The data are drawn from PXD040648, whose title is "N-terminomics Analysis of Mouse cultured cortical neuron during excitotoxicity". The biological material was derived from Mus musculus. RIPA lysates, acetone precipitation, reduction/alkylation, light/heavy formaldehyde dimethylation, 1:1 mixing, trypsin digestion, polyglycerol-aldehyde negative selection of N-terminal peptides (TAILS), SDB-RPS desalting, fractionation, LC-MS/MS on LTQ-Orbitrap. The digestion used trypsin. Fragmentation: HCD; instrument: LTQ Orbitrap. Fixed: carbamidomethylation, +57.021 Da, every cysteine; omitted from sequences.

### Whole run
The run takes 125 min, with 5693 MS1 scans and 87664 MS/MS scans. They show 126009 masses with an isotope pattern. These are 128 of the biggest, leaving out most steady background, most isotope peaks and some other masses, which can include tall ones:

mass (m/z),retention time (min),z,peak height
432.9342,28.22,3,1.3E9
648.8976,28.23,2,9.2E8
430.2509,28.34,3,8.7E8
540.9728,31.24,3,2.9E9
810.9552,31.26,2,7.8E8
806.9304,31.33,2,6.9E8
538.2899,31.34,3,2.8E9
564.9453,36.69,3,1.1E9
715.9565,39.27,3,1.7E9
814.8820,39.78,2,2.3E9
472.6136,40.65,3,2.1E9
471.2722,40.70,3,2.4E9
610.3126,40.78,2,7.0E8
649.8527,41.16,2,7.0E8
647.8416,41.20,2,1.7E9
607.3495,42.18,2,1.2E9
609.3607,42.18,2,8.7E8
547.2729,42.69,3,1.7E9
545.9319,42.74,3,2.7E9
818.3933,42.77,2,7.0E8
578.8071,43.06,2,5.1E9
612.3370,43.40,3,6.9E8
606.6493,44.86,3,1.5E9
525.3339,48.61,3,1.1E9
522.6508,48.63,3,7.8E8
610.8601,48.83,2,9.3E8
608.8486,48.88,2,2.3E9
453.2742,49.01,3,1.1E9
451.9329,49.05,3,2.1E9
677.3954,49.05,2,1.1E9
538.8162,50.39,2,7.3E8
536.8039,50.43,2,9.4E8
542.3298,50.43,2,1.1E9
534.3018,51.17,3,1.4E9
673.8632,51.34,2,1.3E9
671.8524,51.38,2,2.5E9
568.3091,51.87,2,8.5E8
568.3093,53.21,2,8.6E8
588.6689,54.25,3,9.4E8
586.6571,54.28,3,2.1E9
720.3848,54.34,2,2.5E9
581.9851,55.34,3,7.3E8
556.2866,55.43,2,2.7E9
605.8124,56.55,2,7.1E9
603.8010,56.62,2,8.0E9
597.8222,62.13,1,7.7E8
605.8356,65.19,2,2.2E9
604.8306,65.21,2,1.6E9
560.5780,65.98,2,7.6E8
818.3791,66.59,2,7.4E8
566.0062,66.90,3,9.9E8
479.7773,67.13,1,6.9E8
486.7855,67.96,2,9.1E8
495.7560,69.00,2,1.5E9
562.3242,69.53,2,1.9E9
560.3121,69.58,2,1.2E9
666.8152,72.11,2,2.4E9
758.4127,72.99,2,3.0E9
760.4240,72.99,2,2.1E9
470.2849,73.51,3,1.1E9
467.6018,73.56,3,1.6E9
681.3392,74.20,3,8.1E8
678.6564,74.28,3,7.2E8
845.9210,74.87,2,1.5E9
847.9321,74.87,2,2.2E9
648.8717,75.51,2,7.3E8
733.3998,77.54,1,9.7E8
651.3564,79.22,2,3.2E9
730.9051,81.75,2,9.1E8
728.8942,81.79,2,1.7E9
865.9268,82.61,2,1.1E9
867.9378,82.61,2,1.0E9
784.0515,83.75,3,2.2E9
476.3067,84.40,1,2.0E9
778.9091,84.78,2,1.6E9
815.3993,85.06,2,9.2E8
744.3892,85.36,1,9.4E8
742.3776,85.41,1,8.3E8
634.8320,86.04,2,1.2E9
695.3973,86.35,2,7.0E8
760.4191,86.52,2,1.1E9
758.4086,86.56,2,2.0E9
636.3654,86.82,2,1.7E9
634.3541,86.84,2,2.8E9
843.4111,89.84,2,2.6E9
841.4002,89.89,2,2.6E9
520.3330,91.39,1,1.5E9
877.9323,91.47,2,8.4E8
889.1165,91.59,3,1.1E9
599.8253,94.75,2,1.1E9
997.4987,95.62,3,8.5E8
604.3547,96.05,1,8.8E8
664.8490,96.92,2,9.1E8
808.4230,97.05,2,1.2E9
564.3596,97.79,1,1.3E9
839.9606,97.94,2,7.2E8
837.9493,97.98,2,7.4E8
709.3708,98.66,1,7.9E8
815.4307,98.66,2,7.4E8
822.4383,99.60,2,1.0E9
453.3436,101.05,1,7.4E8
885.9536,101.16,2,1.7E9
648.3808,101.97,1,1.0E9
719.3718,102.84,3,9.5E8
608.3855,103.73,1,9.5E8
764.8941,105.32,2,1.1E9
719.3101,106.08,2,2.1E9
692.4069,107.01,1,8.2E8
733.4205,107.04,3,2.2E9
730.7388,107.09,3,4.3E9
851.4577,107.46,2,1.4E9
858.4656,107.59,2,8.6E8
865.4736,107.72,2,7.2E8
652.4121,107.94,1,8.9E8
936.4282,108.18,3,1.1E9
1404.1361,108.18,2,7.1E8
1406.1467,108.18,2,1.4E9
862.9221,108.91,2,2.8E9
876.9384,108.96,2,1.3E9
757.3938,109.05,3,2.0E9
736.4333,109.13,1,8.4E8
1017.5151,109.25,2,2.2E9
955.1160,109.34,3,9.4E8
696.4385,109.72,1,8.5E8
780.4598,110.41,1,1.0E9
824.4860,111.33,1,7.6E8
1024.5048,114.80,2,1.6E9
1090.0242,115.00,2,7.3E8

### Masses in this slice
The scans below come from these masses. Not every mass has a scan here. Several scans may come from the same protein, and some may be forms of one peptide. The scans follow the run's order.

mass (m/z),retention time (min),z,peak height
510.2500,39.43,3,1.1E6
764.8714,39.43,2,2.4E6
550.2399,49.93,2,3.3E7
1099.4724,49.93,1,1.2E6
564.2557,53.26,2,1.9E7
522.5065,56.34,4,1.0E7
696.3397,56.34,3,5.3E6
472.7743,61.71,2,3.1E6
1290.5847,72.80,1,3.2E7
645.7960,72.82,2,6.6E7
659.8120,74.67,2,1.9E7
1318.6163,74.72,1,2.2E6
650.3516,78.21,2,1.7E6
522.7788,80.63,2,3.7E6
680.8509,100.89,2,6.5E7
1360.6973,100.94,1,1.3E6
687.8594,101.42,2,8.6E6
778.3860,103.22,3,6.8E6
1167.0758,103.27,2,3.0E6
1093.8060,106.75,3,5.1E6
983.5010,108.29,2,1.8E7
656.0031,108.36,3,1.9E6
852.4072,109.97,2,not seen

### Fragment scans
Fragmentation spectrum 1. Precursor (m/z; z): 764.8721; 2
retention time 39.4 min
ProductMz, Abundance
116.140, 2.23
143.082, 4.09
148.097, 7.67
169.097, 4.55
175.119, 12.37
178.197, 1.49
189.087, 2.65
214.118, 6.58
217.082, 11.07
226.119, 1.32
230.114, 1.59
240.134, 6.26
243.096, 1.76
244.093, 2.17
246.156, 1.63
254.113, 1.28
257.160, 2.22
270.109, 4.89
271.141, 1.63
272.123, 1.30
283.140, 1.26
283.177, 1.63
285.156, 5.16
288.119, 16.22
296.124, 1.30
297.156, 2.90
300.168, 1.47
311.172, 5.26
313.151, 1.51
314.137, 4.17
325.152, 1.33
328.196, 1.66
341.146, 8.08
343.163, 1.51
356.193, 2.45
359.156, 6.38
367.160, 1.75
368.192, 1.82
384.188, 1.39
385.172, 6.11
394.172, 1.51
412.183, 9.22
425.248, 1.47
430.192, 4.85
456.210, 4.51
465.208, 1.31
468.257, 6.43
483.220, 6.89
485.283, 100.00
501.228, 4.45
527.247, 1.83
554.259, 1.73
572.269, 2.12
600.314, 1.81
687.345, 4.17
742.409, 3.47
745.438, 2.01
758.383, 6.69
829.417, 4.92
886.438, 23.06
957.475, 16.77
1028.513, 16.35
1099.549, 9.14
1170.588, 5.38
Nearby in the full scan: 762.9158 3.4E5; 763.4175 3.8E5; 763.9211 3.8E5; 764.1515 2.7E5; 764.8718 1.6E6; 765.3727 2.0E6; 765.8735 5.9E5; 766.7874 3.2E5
Sequences that fit:
1. SEAAAAAAGAASDPAAAR	0.99
Source protein: N-alpha-acetyltransferase 30 (Naa30, Q8CES0)
What each peak is: 175.119: y1, 246.156: y2, 485.283: y5, 600.314: y6, 687.345: y7, 758.383: y8, 829.417: y9, 886.438: y10, 957.475: y11, 1028.513: y12, 1099.549: y13, 1170.588: y14, 217.082: b2, 288.119: b3, 359.156: b4, 430.192: b5, 501.228: b6, 572.269: b7, 300.168: y3-NH3, 468.257: y5-NH3, 270.109: b3-H2O, 341.146: b4-H2O, 412.183: b5-H2O, 483.220: b6-H2O, 554.259: b7-H2O, 189.087: a2, 143.082: internal AA, 169.097: internal PA, 214.118: internal AAA, 230.114: internal AAS, 240.134: internal PAA, 254.113: internal EAA-H2O, 271.141: internal AAAG, 272.123: internal EAA, 285.156: internal AAAA, 311.172: internal PAAA, 343.163: internal EAAA

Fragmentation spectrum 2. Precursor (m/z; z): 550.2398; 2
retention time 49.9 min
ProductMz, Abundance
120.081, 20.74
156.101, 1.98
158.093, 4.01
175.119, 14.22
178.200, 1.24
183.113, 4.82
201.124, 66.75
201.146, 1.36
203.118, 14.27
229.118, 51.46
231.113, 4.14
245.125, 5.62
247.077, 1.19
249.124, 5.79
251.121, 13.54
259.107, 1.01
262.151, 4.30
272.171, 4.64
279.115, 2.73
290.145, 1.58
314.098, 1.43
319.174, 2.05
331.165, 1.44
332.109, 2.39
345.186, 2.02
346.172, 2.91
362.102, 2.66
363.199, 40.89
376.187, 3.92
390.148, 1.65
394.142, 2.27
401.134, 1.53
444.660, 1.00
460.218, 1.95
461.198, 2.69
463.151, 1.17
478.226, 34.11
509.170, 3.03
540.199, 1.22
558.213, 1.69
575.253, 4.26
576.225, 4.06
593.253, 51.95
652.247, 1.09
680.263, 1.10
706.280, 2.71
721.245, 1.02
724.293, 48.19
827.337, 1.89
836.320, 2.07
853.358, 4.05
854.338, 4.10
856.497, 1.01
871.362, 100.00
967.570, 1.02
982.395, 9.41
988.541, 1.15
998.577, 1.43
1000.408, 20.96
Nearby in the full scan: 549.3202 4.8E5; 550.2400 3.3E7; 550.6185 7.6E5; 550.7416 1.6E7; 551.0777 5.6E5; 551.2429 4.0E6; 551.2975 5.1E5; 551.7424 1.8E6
Sequences that fit:
1. VEFMDDTSR	0.99
Source protein: Small ribosomal subunit protein eS28 (Rps28, P62858)
What each peak is: 175.119: y1, 262.151: y2, 363.199: y3, 478.226: y4, 593.253: y5, 724.293: y6, 871.362: y7, 1000.408: y8, 229.118: b2, 376.187: b3, 158.093: y1-NH3, 245.125: y2-NH3, 345.186: y3-H2O, 346.172: y3-NH3, 460.218: y4-H2O, 461.198: y4-NH3, 576.225: y5-NH3, 706.280: y6-H2O, 853.358: y7-H2O, 854.338: y7-NH3, 982.395: y8-H2O, 201.124: a2, 247.077: internal MD, 251.121: internal FM-CO, 279.115: internal FM, 314.098: internal DDT-H2O, 332.109: internal DDT, 362.102: internal MDD, 394.142: internal FMD, 463.151: internal MDDT, 509.170: internal FMDD, 120.081: imm. F

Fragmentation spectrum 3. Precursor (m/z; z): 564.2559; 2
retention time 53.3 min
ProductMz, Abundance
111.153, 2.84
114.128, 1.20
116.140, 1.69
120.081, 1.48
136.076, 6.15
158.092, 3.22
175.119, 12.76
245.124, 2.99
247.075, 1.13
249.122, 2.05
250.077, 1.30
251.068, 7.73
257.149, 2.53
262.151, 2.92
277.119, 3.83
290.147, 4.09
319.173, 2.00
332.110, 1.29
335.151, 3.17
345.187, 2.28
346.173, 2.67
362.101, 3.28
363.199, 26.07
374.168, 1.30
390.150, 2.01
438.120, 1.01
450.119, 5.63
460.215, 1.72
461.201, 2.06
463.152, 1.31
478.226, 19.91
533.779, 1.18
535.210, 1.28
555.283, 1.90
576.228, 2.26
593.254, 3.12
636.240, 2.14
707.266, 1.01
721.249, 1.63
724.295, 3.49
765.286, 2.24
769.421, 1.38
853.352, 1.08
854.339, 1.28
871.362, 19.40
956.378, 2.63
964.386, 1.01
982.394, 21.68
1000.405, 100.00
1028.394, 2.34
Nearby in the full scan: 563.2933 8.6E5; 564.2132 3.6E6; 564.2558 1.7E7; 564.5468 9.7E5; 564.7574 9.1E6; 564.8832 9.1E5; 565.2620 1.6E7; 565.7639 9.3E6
Relative to scan 2, this peptide measures about 28.03 Da heavier. The peaks in common include scan 2's y1, y2, y3, y4, y5, y6, y7 and y8. Moved by the same mass: that scan's b2 to 257.149.
Sequences that fit:
1. (+28.03)-VEFMDDTSR	0.90
Source protein: Small ribosomal subunit protein eS28 (Rps28, P62858)
What each peak is: 175.119: y1, 262.151: y2, 363.199: y3, 478.226: y4, 593.254: y5, 724.295: y6, 871.362: y7, 1000.405: y8, 257.149: b2, 158.092: y1-NH3, 245.124: y2-NH3, 345.187: y3-H2O, 346.173: y3-NH3, 460.215: y4-H2O, 461.201: y4-NH3, 576.228: y5-NH3, 707.266: y6-NH3, 853.352: y7-H2O, 854.339: y7-NH3, 982.394: y8-H2O, 247.075: internal MD, 249.122: internal EF-CO, 277.119: internal EF, 332.110: internal DDT, 362.101: internal MDD, 463.152: internal MDDT, 120.081: imm. F

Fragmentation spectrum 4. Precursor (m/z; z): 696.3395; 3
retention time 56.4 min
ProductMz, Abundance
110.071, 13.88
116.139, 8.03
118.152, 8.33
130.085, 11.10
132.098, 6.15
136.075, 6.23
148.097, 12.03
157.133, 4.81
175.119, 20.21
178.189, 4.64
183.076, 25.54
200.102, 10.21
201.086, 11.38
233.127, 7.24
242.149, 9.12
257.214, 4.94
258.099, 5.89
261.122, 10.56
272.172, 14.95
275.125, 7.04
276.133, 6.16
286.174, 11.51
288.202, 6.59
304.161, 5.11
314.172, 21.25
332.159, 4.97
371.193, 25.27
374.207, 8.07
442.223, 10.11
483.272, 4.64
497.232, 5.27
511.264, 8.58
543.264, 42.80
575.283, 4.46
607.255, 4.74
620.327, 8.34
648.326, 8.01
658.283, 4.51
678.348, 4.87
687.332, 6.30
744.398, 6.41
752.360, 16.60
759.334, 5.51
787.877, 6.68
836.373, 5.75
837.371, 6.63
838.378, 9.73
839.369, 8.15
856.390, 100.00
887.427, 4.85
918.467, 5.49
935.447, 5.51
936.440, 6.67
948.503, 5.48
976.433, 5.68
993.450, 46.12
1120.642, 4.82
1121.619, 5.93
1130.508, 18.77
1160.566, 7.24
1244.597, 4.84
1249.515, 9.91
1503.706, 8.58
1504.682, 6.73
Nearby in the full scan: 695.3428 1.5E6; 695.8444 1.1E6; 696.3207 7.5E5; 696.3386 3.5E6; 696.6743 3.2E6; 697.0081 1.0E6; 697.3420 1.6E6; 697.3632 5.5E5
Sequences that fit:
1. (+42.01)-SALGAAAPYLHHPTDSHSGR	0.99
Source protein: COMM domain-containing protein 5 (Commd5, A0A0R4J0U7)
What each peak is: 175.119: y1, 543.264: y5, 658.283: y6, 759.334: y7, 856.390: y8, 993.450: y9, 497.232: y9++, 1130.508: y10, 1503.706: y13, 752.360: y13++, 787.877: y14++, 887.427: y17++, 201.086: b2, 314.172: b3, 371.193: b4, 838.378: y8-H2O, 839.369: y8-NH3, 976.433: y9-NH3, 935.447: y18-NH3++, 183.076: b2-H2O, 286.174: a3, 200.102: internal GAA, 233.127: internal PY-CO, 242.149: internal ALG, 261.122: internal PY, 275.125: internal HH, 332.159: internal APY, 374.207: internal PYL, 511.264: internal PYLH, 648.326: internal PYLHH, 110.071: imm. H, 136.075: imm. Y

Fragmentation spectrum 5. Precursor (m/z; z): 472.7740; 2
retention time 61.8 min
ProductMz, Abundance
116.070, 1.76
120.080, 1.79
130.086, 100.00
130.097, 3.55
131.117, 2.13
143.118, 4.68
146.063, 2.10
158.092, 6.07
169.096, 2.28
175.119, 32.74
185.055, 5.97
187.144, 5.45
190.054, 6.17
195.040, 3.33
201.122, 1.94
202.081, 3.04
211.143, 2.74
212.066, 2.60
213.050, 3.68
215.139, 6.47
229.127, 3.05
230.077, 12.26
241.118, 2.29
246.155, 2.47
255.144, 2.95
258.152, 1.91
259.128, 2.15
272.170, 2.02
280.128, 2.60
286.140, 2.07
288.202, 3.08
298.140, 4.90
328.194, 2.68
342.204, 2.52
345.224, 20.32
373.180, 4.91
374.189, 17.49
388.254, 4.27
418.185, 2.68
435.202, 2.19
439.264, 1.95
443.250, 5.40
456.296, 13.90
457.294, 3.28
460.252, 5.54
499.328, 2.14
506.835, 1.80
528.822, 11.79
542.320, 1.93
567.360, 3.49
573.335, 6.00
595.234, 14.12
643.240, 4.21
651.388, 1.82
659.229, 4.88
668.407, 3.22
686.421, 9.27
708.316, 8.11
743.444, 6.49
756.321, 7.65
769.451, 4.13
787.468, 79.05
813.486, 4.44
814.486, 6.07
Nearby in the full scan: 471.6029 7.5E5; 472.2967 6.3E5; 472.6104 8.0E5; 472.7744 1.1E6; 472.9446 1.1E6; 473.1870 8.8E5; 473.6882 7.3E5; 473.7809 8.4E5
Sequences that fit:
1. (+28.03)-ETLIDVAR	0.90
Source protein: T-complex protein 1 subunit zeta (Cct6a, P80317)
What each peak is: 175.119: y1, 246.155: y2, 345.224: y3, 460.252: y4, 573.335: y5, 686.421: y6, 787.468: y7, 259.128: b2, 158.092: y1-NH3, 229.127: y2-NH3, 668.407: y6-H2O, 769.451: y7-H2O, 241.118: b2-H2O, 130.086: a1, 187.144: internal TL-CO, 215.139: internal TL, 286.140: internal DVA, 342.204: internal LID, 443.250: internal TLID

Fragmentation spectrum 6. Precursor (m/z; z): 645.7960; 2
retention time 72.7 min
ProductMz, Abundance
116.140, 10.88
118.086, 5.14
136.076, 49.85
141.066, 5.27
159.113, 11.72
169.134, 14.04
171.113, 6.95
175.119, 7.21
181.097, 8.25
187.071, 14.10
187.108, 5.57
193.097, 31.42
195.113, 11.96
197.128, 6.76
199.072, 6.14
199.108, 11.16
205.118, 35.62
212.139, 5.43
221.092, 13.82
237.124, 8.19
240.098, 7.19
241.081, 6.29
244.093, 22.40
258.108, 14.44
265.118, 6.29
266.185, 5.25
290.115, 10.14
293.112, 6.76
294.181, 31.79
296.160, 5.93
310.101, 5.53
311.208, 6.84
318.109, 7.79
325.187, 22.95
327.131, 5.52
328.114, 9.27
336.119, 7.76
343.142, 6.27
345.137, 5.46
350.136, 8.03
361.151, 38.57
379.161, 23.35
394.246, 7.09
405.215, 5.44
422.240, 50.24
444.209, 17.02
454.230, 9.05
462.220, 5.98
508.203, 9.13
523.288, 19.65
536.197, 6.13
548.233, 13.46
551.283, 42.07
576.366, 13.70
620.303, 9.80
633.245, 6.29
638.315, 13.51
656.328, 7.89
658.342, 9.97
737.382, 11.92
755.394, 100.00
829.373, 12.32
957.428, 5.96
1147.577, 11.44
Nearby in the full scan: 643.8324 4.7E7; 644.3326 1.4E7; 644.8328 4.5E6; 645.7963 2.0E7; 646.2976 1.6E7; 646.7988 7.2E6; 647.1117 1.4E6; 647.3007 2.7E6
Sequences that fit:
1. ADGYEPPVQESV	0.99
Source protein: Small ribosomal subunit protein eS1 (Rps3a, P97351)
What each peak is: 118.086: y1, 205.118: y2, 462.220: y4, 658.342: y6, 755.394: y7, 187.071: b2, 244.093: b3, 536.197: b5, 633.245: b6, 829.373: b8, 957.428: b9, 187.108: y2-H2O, 444.209: y4-H2O, 737.382: y7-H2O, 508.203: a5, 294.181: internal PPV, 325.187: internal PVQ, 336.119: internal DGY, 350.136: internal GYE, 422.240: internal PPVQ, 454.230: internal PVQE, 551.283: internal PPVQE, 638.315: internal PPVQES, 136.076: imm. Y

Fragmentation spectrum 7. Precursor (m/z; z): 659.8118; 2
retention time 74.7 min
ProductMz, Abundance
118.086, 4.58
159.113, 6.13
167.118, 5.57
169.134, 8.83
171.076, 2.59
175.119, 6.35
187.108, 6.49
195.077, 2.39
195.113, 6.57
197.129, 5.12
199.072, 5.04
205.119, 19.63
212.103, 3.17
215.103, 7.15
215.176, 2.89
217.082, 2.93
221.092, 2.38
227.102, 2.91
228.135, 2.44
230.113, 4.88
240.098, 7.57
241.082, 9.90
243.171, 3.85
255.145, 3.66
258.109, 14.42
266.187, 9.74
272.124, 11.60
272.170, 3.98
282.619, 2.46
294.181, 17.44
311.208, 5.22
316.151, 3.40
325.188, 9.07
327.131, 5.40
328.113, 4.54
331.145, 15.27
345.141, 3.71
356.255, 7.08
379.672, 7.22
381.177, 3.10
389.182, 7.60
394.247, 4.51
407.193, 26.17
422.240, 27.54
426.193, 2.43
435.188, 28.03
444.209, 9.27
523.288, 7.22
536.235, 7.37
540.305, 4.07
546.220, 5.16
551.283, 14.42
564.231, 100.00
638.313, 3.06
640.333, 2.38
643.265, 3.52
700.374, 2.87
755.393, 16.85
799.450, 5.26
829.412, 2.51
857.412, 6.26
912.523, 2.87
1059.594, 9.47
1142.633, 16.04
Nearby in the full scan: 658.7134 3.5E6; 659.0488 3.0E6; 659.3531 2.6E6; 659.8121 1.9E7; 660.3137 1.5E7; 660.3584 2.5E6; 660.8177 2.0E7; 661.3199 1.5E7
Compared with scan 6, this peptide measures about 28.03 Da heavier. Shared peaks include that scan's y1, y2 and y7. Shifted by that mass: scan 6's b2 to 215.103, b3 to 272.124, b5 to 564.231, b8 to 857.412.
Sequences that fit:
1. (+28.03)-ADGYEPPVQESV	0.90
Source protein: Small ribosomal subunit protein eS1 (Rps3a, P97351)
What each peak is: 118.086: y1, 205.119: y2, 755.393: y7, 215.103: b2, 272.124: b3, 435.188: b4, 564.231: b5, 857.412: b8, 316.151: y3-H2O, 444.209: y4-H2O, 640.333: y6-H2O, 546.220: b5-H2O, 187.108: a2, 407.193: a4, 536.235: a5, 829.412: a8, 294.181: internal PPV, 325.188: internal PVQ, 327.131: internal QES-H2O, 345.141: internal QES, 422.240: internal PPVQ, 551.283: internal PPVQE, 638.313: internal PPVQES

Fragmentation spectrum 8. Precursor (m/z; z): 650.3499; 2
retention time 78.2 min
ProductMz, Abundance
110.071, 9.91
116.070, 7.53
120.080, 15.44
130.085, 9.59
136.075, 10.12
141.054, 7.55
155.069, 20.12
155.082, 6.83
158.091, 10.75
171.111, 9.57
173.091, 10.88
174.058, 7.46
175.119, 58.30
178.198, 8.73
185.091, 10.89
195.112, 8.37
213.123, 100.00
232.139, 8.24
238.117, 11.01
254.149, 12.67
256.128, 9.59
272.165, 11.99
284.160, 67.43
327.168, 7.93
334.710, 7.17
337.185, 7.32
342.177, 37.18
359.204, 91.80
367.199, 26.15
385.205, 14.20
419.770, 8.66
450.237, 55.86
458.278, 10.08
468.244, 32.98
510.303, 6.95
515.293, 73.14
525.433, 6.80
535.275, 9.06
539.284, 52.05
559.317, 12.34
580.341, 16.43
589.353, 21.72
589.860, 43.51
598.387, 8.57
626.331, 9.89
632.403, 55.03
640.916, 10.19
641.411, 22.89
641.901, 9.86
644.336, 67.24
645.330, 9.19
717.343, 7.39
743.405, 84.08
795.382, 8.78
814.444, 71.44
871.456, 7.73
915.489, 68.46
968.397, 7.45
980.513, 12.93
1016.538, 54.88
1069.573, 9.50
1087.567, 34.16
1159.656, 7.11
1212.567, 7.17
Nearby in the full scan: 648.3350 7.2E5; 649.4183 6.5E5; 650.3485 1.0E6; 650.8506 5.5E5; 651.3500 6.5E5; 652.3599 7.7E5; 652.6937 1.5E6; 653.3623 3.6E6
Sequences that fit:
1. (+42.01)-AVATTAVEGVPSR	0.99
Source protein: SH3KBP1-binding protein 1 (Shkbp1, Q6P7W2)
What each peak is: 175.119: y1, 359.204: y3, 515.293: y5, 644.336: y6, 743.405: y7, 814.444: y8, 915.489: y9, 1016.538: y10, 1087.567: y11, 213.123: b2, 284.160: b3, 385.205: b4, 158.091: y1-NH3, 342.177: y3-NH3, 626.331: y6-H2O, 1069.573: y11-H2O, 195.112: b2-H2O, 367.199: b4-H2O, 468.244: b5-H2O, 539.284: b6-H2O, 155.082: internal AT-H2O, 171.111: internal VA, 173.091: internal AT, 185.091: internal PS, 254.149: internal GVP

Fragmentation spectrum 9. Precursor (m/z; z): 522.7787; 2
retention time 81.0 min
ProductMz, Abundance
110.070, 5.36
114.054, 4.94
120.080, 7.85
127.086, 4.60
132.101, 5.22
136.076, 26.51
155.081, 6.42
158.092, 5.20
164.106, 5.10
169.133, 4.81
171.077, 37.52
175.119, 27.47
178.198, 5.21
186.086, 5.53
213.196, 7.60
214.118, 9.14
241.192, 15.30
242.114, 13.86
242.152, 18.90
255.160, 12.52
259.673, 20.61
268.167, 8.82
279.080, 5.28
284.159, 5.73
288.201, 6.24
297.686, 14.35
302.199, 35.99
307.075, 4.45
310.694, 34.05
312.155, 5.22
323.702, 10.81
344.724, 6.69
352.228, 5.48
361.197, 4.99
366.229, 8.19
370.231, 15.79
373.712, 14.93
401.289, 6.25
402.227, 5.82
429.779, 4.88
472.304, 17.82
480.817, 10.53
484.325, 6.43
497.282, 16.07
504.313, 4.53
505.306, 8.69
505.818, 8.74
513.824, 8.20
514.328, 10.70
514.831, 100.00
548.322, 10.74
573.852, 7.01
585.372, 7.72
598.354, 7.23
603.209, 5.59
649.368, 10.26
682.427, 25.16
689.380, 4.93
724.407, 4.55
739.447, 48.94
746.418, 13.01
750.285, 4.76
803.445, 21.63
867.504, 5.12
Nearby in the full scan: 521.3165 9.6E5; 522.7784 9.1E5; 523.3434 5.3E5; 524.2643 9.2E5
Sequences that fit:
1. (+42.01)-AGAGPTM(+15.99)LLR	0.99
Source protein: N-alpha-acetyltransferase 38, NatC auxiliary subunit (Naa38, Q9D2U5)
What each peak is: 175.119: y1, 288.201: y2, 401.289: y3, 548.322: y4, 649.368: y5, 746.418: y6, 373.712: y6++, 803.445: y7, 402.227: y7++, 114.054: b1, 171.077: b2, 242.114: b3, 158.092: y1-NH3, 484.325: y4-CH4SO, 585.372: y5-CH4SO, 682.427: y6-CH4SO, 739.447: y7-CH4SO, 867.504: y9-CH4SO, 214.118: a3, 186.086: internal GAG

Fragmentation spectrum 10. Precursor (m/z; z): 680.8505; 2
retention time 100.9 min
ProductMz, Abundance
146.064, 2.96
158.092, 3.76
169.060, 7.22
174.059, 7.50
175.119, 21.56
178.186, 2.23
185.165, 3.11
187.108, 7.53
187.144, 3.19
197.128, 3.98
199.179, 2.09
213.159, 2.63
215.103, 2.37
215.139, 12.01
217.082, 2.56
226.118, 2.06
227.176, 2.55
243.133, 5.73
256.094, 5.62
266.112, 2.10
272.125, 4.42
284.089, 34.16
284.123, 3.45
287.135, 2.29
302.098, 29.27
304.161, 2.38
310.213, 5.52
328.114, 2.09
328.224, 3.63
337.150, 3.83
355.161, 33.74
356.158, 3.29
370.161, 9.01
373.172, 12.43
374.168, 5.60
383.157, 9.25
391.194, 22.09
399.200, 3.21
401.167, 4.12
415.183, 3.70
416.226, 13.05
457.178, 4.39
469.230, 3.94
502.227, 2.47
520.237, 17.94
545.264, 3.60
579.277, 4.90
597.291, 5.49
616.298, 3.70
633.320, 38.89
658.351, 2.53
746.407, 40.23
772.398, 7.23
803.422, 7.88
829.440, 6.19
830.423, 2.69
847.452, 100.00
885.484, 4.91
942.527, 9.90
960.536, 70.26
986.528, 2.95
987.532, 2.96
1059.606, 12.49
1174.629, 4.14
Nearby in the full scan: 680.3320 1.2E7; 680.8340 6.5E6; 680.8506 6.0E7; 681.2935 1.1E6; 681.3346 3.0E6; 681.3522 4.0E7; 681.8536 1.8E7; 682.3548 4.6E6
Sequences that fit:
1. EGDVLTLLESER	0.99
Source protein: Small ribosomal subunit protein eS28 (Rps28, P62858)
What each peak is: 175.119: y1, 304.161: y2, 391.194: y3, 520.237: y4, 633.320: y5, 746.407: y6, 847.452: y7, 960.536: y8, 1059.606: y9, 1174.629: y10, 302.098: b3, 401.167: b4, 158.092: y1-NH3, 287.135: y2-NH3, 374.168: y3-NH3, 502.227: y4-H2O, 616.298: y5-NH3, 829.440: y7-H2O, 830.423: y7-NH3, 942.527: y8-H2O, 169.060: b2-H2O, 284.089: b3-H2O, 383.157: b4-H2O, 597.291: b6-H2O, 373.172: a4, 185.165: internal VL-CO, 187.108: internal DV-CO, 187.144: internal LT-CO, 197.128: internal LT-H2O, 199.179: internal LL-CO, 213.159: internal VL, 215.103: internal DV, 215.139: internal LT, 217.082: internal ES, 227.176: internal LL, 243.133: internal LE, 272.125: internal GDV, 310.213: internal LTL-H2O, 328.224: internal LTL

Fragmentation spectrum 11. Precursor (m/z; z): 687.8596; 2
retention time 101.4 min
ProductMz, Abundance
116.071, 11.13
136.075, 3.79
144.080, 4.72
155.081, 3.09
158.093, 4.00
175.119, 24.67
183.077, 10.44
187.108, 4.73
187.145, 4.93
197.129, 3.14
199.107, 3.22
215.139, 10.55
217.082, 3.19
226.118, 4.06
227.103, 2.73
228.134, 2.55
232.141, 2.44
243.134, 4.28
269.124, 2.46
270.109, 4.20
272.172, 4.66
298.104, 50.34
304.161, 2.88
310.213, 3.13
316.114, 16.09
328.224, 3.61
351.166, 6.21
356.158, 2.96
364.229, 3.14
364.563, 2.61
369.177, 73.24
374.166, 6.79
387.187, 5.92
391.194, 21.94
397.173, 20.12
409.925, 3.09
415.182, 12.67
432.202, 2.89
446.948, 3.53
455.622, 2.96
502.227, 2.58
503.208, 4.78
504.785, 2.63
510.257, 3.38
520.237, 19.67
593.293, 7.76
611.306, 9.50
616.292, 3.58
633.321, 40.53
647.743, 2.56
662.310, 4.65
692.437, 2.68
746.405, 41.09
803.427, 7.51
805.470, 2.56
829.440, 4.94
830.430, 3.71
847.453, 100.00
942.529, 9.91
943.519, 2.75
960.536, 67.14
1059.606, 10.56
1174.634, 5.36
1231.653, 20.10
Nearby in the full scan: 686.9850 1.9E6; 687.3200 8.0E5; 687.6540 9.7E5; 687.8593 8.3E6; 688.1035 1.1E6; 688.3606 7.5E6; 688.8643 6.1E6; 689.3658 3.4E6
Relative to scan 10, this peptide measures about 14.02 Da heavier. The peaks in common include scan 10's y3, y4, y5, y6, y7, y8, y9 and y10. Moved by the same mass: scan 10's b3 to 316.114, b4 to 415.182.
Sequences that fit:
1. E(+14.02)GDVLTLLESER	0.90
Source protein: Small ribosomal subunit protein eS28 (Rps28, P62858)
What each peak is: 175.119: y1, 304.161: y2, 391.194: y3, 520.237: y4, 633.321: y5, 746.405: y6, 847.453: y7, 960.536: y8, 1059.606: y9, 1174.634: y10, 1231.653: y11, 316.114: b3, 415.182: b4, 158.093: y1-NH3, 374.166: y3-NH3, 502.227: y4-H2O, 503.208: y4-NH3, 616.292: y5-NH3, 829.440: y7-H2O, 830.430: y7-NH3, 942.529: y8-H2O, 943.519: y8-NH3, 183.077: b2-H2O, 298.104: b3-H2O, 397.173: b4-H2O, 510.257: b5-H2O, 611.306: b6-H2O, 116.071: a1, 387.187: a4, 187.145: internal LT-CO, 197.129: internal LT-H2O, 215.139: internal LT, 217.082: internal ES, 243.134: internal LE, 310.213: internal LTL-H2O, 328.224: internal LTL

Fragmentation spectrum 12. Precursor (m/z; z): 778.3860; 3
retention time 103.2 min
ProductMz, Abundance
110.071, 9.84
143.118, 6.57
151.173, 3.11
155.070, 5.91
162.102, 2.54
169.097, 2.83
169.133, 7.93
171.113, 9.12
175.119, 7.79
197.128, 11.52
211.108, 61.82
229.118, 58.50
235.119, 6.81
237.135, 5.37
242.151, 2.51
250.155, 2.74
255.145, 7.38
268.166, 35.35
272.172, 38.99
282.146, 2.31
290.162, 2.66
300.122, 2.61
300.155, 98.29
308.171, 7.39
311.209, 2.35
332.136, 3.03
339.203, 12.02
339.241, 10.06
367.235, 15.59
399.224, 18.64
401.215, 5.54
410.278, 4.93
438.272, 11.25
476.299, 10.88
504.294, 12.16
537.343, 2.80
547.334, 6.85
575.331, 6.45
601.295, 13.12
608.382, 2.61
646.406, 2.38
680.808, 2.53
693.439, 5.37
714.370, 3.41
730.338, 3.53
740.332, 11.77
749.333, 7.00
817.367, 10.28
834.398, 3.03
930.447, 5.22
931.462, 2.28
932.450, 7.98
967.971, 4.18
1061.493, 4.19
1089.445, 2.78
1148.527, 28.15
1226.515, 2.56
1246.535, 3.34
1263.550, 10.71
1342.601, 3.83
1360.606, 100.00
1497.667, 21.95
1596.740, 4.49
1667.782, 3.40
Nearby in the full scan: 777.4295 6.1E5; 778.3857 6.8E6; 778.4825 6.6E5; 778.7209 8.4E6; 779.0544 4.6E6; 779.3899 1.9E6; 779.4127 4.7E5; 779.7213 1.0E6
Sequences that fit:
1. (+42.01)-SVAVAPVAVHPDSMLSEAEEPR	0.99
Source protein: Tumor necrosis factor alpha-induced protein 8 (Tnfaip8, D3Z325)
What each peak is: 175.119: y1, 272.172: y2, 401.215: y3, 601.295: y5, 730.338: y6, 817.367: y7, 930.447: y8, 1061.493: y9, 1148.527: y10, 1263.550: y11, 1360.606: y12, 680.808: y12++, 1497.667: y13, 749.333: y13++, 1596.740: y14, 1667.782: y15, 932.450: y17++, 967.971: y18++, 229.118: b2, 300.155: b3, 399.224: b4, 255.145: y2-NH3, 1246.535: y11-NH3, 1342.601: y12-H2O, 740.332: y13-H2O++, 211.108: b2-H2O, 282.146: b3-H2O, 143.118: internal VA-CO, 169.097: internal AP, 169.133: internal PV-CO, 171.113: internal VA, 197.128: internal PV, 235.119: internal HP, 237.135: internal VH, 242.151: internal AVA, 268.166: internal VAP, 300.122: internal PDS, 308.171: internal AVH, 339.203: internal AVAP, 367.235: internal VAPV, 504.294: internal PVAVH, 110.071: imm. H

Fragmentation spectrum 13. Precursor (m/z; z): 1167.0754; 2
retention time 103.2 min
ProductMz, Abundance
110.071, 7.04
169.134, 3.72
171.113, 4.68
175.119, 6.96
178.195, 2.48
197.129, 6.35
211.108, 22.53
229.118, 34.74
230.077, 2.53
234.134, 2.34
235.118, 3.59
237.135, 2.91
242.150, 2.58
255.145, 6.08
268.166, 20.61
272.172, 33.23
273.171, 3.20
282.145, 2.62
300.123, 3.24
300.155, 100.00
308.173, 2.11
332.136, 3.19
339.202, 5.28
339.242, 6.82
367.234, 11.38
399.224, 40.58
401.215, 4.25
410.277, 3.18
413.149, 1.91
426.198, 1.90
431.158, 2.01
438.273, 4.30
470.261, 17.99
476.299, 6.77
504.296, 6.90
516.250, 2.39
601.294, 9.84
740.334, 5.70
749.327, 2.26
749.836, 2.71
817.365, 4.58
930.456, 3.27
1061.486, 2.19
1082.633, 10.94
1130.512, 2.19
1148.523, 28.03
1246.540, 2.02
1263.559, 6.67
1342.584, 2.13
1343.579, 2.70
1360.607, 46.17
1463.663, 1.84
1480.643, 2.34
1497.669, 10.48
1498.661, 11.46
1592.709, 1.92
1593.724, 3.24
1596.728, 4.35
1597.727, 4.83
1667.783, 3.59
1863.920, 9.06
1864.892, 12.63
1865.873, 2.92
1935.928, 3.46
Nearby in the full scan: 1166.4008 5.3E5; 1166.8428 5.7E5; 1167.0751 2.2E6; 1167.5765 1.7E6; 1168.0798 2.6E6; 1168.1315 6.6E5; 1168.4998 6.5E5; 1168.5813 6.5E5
Same neutral mass as scan 12, at another charge and at about the same time. Shared peaks include that scan's y9, y10, y11, y12, y13, y13++, y14 and y15.
Sequences that fit:
1. (+42.01)-SVAVAPVAVHPDSMLSEAEEPR	0.99
Source protein: Tumor necrosis factor alpha-induced protein 8 (Tnfaip8, D3Z325)
What each peak is: 175.119: y1, 272.172: y2, 401.215: y3, 601.294: y5, 817.365: y7, 930.456: y8, 1061.486: y9, 1148.523: y10, 1263.559: y11, 1360.607: y12, 1497.669: y13, 749.327: y13++, 1596.728: y14, 1667.783: y15, 1863.920: y17, 229.118: b2, 300.155: b3, 399.224: b4, 470.261: b5, 255.145: y2-NH3, 1130.512: y10-H2O, 1246.540: y11-NH3, 1342.584: y12-H2O, 1343.579: y12-NH3, 1480.643: y13-NH3, 740.334: y13-H2O++, 211.108: b2-H2O, 282.145: b3-H2O, 169.134: internal PV-CO, 171.113: internal VA, 197.129: internal PV, 235.118: internal HP, 237.135: internal VH, 242.150: internal AVA, 268.166: internal VAP, 308.173: internal AVH, 339.202: internal AVAP, 367.234: internal VAPV, 431.158: internal PDSM, 504.296: internal PVAVH, 110.071: imm. H, 1498.661: y13 isotope, 1597.727: y14 isotope

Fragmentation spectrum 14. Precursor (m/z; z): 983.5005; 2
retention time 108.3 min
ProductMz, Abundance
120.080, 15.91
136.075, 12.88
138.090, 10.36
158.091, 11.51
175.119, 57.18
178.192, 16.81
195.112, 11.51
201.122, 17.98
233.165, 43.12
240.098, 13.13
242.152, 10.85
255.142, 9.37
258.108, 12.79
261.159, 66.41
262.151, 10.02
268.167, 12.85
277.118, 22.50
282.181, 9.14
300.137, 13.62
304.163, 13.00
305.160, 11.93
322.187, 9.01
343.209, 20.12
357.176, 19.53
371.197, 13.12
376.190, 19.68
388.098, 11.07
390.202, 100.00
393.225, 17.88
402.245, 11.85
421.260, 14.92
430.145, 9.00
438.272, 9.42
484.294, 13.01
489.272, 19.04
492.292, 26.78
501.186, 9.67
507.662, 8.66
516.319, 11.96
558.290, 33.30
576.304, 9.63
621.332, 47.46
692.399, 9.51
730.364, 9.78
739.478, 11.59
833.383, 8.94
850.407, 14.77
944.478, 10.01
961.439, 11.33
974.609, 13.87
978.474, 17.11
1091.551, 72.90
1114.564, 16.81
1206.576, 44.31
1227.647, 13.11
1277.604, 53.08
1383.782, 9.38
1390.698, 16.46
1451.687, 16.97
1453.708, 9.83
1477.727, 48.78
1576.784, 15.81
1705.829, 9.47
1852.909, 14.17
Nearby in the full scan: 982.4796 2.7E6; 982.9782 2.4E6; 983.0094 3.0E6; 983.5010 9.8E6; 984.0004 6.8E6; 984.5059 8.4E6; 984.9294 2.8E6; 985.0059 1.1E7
Sequences that fit: no reliable match

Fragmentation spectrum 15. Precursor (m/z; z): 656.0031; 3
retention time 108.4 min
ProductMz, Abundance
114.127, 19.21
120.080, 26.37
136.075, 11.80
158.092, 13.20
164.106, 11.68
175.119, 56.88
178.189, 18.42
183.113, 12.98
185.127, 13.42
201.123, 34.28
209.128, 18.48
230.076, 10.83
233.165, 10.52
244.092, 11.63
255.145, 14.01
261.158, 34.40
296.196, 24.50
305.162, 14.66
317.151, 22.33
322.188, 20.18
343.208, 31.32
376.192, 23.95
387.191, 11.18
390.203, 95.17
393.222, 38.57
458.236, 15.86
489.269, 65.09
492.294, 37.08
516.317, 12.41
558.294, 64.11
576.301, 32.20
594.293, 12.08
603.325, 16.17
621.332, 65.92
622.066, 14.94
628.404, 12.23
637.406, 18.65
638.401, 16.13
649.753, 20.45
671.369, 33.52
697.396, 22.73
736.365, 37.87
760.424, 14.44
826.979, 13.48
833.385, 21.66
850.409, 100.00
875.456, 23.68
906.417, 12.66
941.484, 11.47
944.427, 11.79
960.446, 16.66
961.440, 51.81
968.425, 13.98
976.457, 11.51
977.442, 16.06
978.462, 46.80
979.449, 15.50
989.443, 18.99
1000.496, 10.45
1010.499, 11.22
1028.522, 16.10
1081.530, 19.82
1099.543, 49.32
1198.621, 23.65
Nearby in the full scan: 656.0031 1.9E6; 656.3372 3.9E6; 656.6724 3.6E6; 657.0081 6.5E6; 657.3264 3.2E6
Sequences that fit:
1. VFE(+14.02)VSLADLQNDEVAFR	0.50
Source protein: Small ribosomal subunit protein eS1 (Rps3a, P97351), if the peptide is right
What each peak is: 175.119: y1, 322.188: y2, 393.222: y3, 492.294: y4, 621.332: y5, 736.365: y6, 850.409: y7, 978.462: y8, 390.203: b3, 489.269: b4, 576.301: b5, 760.424: b7, 875.456: b8, 158.092: y1-NH3, 305.162: y2-NH3, 376.192: y3-NH3, 603.325: y5-H2O, 833.385: y7-NH3, 960.446: y8-H2O, 961.440: y8-NH3, 558.294: b5-H2O, 671.369: b6-H2O, 183.113: internal SL-H2O, 185.127: internal LA, 201.123: internal SL, 230.076: internal ND, 120.080: imm. F

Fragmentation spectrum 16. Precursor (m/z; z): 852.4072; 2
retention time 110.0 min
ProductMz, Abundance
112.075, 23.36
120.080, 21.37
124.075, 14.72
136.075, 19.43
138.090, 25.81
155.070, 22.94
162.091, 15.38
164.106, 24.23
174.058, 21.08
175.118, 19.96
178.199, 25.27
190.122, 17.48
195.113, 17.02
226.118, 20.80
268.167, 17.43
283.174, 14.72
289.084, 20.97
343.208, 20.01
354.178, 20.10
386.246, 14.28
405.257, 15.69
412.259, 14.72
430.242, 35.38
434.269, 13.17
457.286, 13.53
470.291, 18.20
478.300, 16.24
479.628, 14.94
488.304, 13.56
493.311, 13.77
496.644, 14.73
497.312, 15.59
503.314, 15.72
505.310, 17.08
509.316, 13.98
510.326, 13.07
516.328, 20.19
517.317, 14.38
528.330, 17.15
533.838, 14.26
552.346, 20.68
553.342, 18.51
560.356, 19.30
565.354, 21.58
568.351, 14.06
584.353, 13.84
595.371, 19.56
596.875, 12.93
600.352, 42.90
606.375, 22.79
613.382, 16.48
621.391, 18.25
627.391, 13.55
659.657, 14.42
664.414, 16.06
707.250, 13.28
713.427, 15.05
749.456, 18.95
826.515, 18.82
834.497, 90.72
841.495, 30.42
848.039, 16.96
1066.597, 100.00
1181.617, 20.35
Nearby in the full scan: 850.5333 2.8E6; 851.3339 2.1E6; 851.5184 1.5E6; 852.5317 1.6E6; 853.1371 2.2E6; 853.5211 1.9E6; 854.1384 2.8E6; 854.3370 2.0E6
Sequences that fit:
1. (+42.01)-MDSFDPQQLGLSPAR	0.99
Source protein: Dynein axonemal assembly factor 9 (Dnaaf9, Q7TT23)
What each peak is: 175.118: y1, 343.208: y3, 430.242: y4, 713.427: y7, 841.495: y8, 1066.597: y10, 1181.617: y11, 174.058: b1, 289.084: b2, 354.178: internal PQQ, 120.080: imm. F

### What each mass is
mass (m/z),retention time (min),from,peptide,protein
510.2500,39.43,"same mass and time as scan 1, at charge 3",SEAAAAAAGAASDPAAAR,Naa30
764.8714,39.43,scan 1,SEAAAAAAGAASDPAAAR,Naa30
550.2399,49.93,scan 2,VEFMDDTSR,Rps28
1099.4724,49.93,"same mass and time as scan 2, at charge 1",VEFMDDTSR,Rps28
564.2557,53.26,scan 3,(+28.03)-VEFMDDTSR,Rps28
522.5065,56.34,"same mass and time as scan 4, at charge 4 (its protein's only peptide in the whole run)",(+42.01)-SALGAAAPYLHHPTDSHSGR,Commd5 (rests on one peptide)
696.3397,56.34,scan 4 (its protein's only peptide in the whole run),(+42.01)-SALGAAAPYLHHPTDSHSGR,Commd5 (rests on one peptide)
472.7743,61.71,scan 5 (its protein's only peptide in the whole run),(+28.03)-ETLIDVAR,Cct6a (rests on one peptide)
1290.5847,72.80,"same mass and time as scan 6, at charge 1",ADGYEPPVQESV,Rps3a
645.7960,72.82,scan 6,ADGYEPPVQESV,Rps3a
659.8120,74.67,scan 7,(+28.03)-ADGYEPPVQESV,Rps3a
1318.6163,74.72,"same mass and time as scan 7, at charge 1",(+28.03)-ADGYEPPVQESV,Rps3a
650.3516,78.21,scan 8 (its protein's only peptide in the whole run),(+42.01)-AVATTAVEGVPSR,Shkbp1 (rests on one peptide)
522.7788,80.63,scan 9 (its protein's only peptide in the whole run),(+42.01)-AGAGPTM(+15.99)LLR,Naa38 (rests on one peptide)
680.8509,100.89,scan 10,EGDVLTLLESER,Rps28
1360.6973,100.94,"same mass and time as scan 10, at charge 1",EGDVLTLLESER,Rps28
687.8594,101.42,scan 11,E(+14.02)GDVLTLLESER,Rps28
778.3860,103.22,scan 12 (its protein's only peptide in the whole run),(+42.01)-SVAVAPVAVHPDSMLSEAEEPR,Tnfaip8 (rests on one peptide)
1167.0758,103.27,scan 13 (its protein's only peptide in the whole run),(+42.01)-SVAVAPVAVHPDSMLSEAEEPR,Tnfaip8 (rests on one peptide)
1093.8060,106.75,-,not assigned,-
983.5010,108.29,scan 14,not assigned,-
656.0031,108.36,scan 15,VFE(+14.02)VSLADLQNDEVAFR (uncertain),"Rps3a, if the peptide is right"
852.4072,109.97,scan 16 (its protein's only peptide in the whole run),(+42.01)-MDSFDPQQLGLSPAR,Dnaaf9 (rests on one peptide)

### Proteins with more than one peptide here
- Scans 2, 3, 10 and 11: 2 peptides of Small ribosomal subunit protein eS28 (Rps28, P62858). These scans cover residues 32-40 and 52-63 of its 69 residues.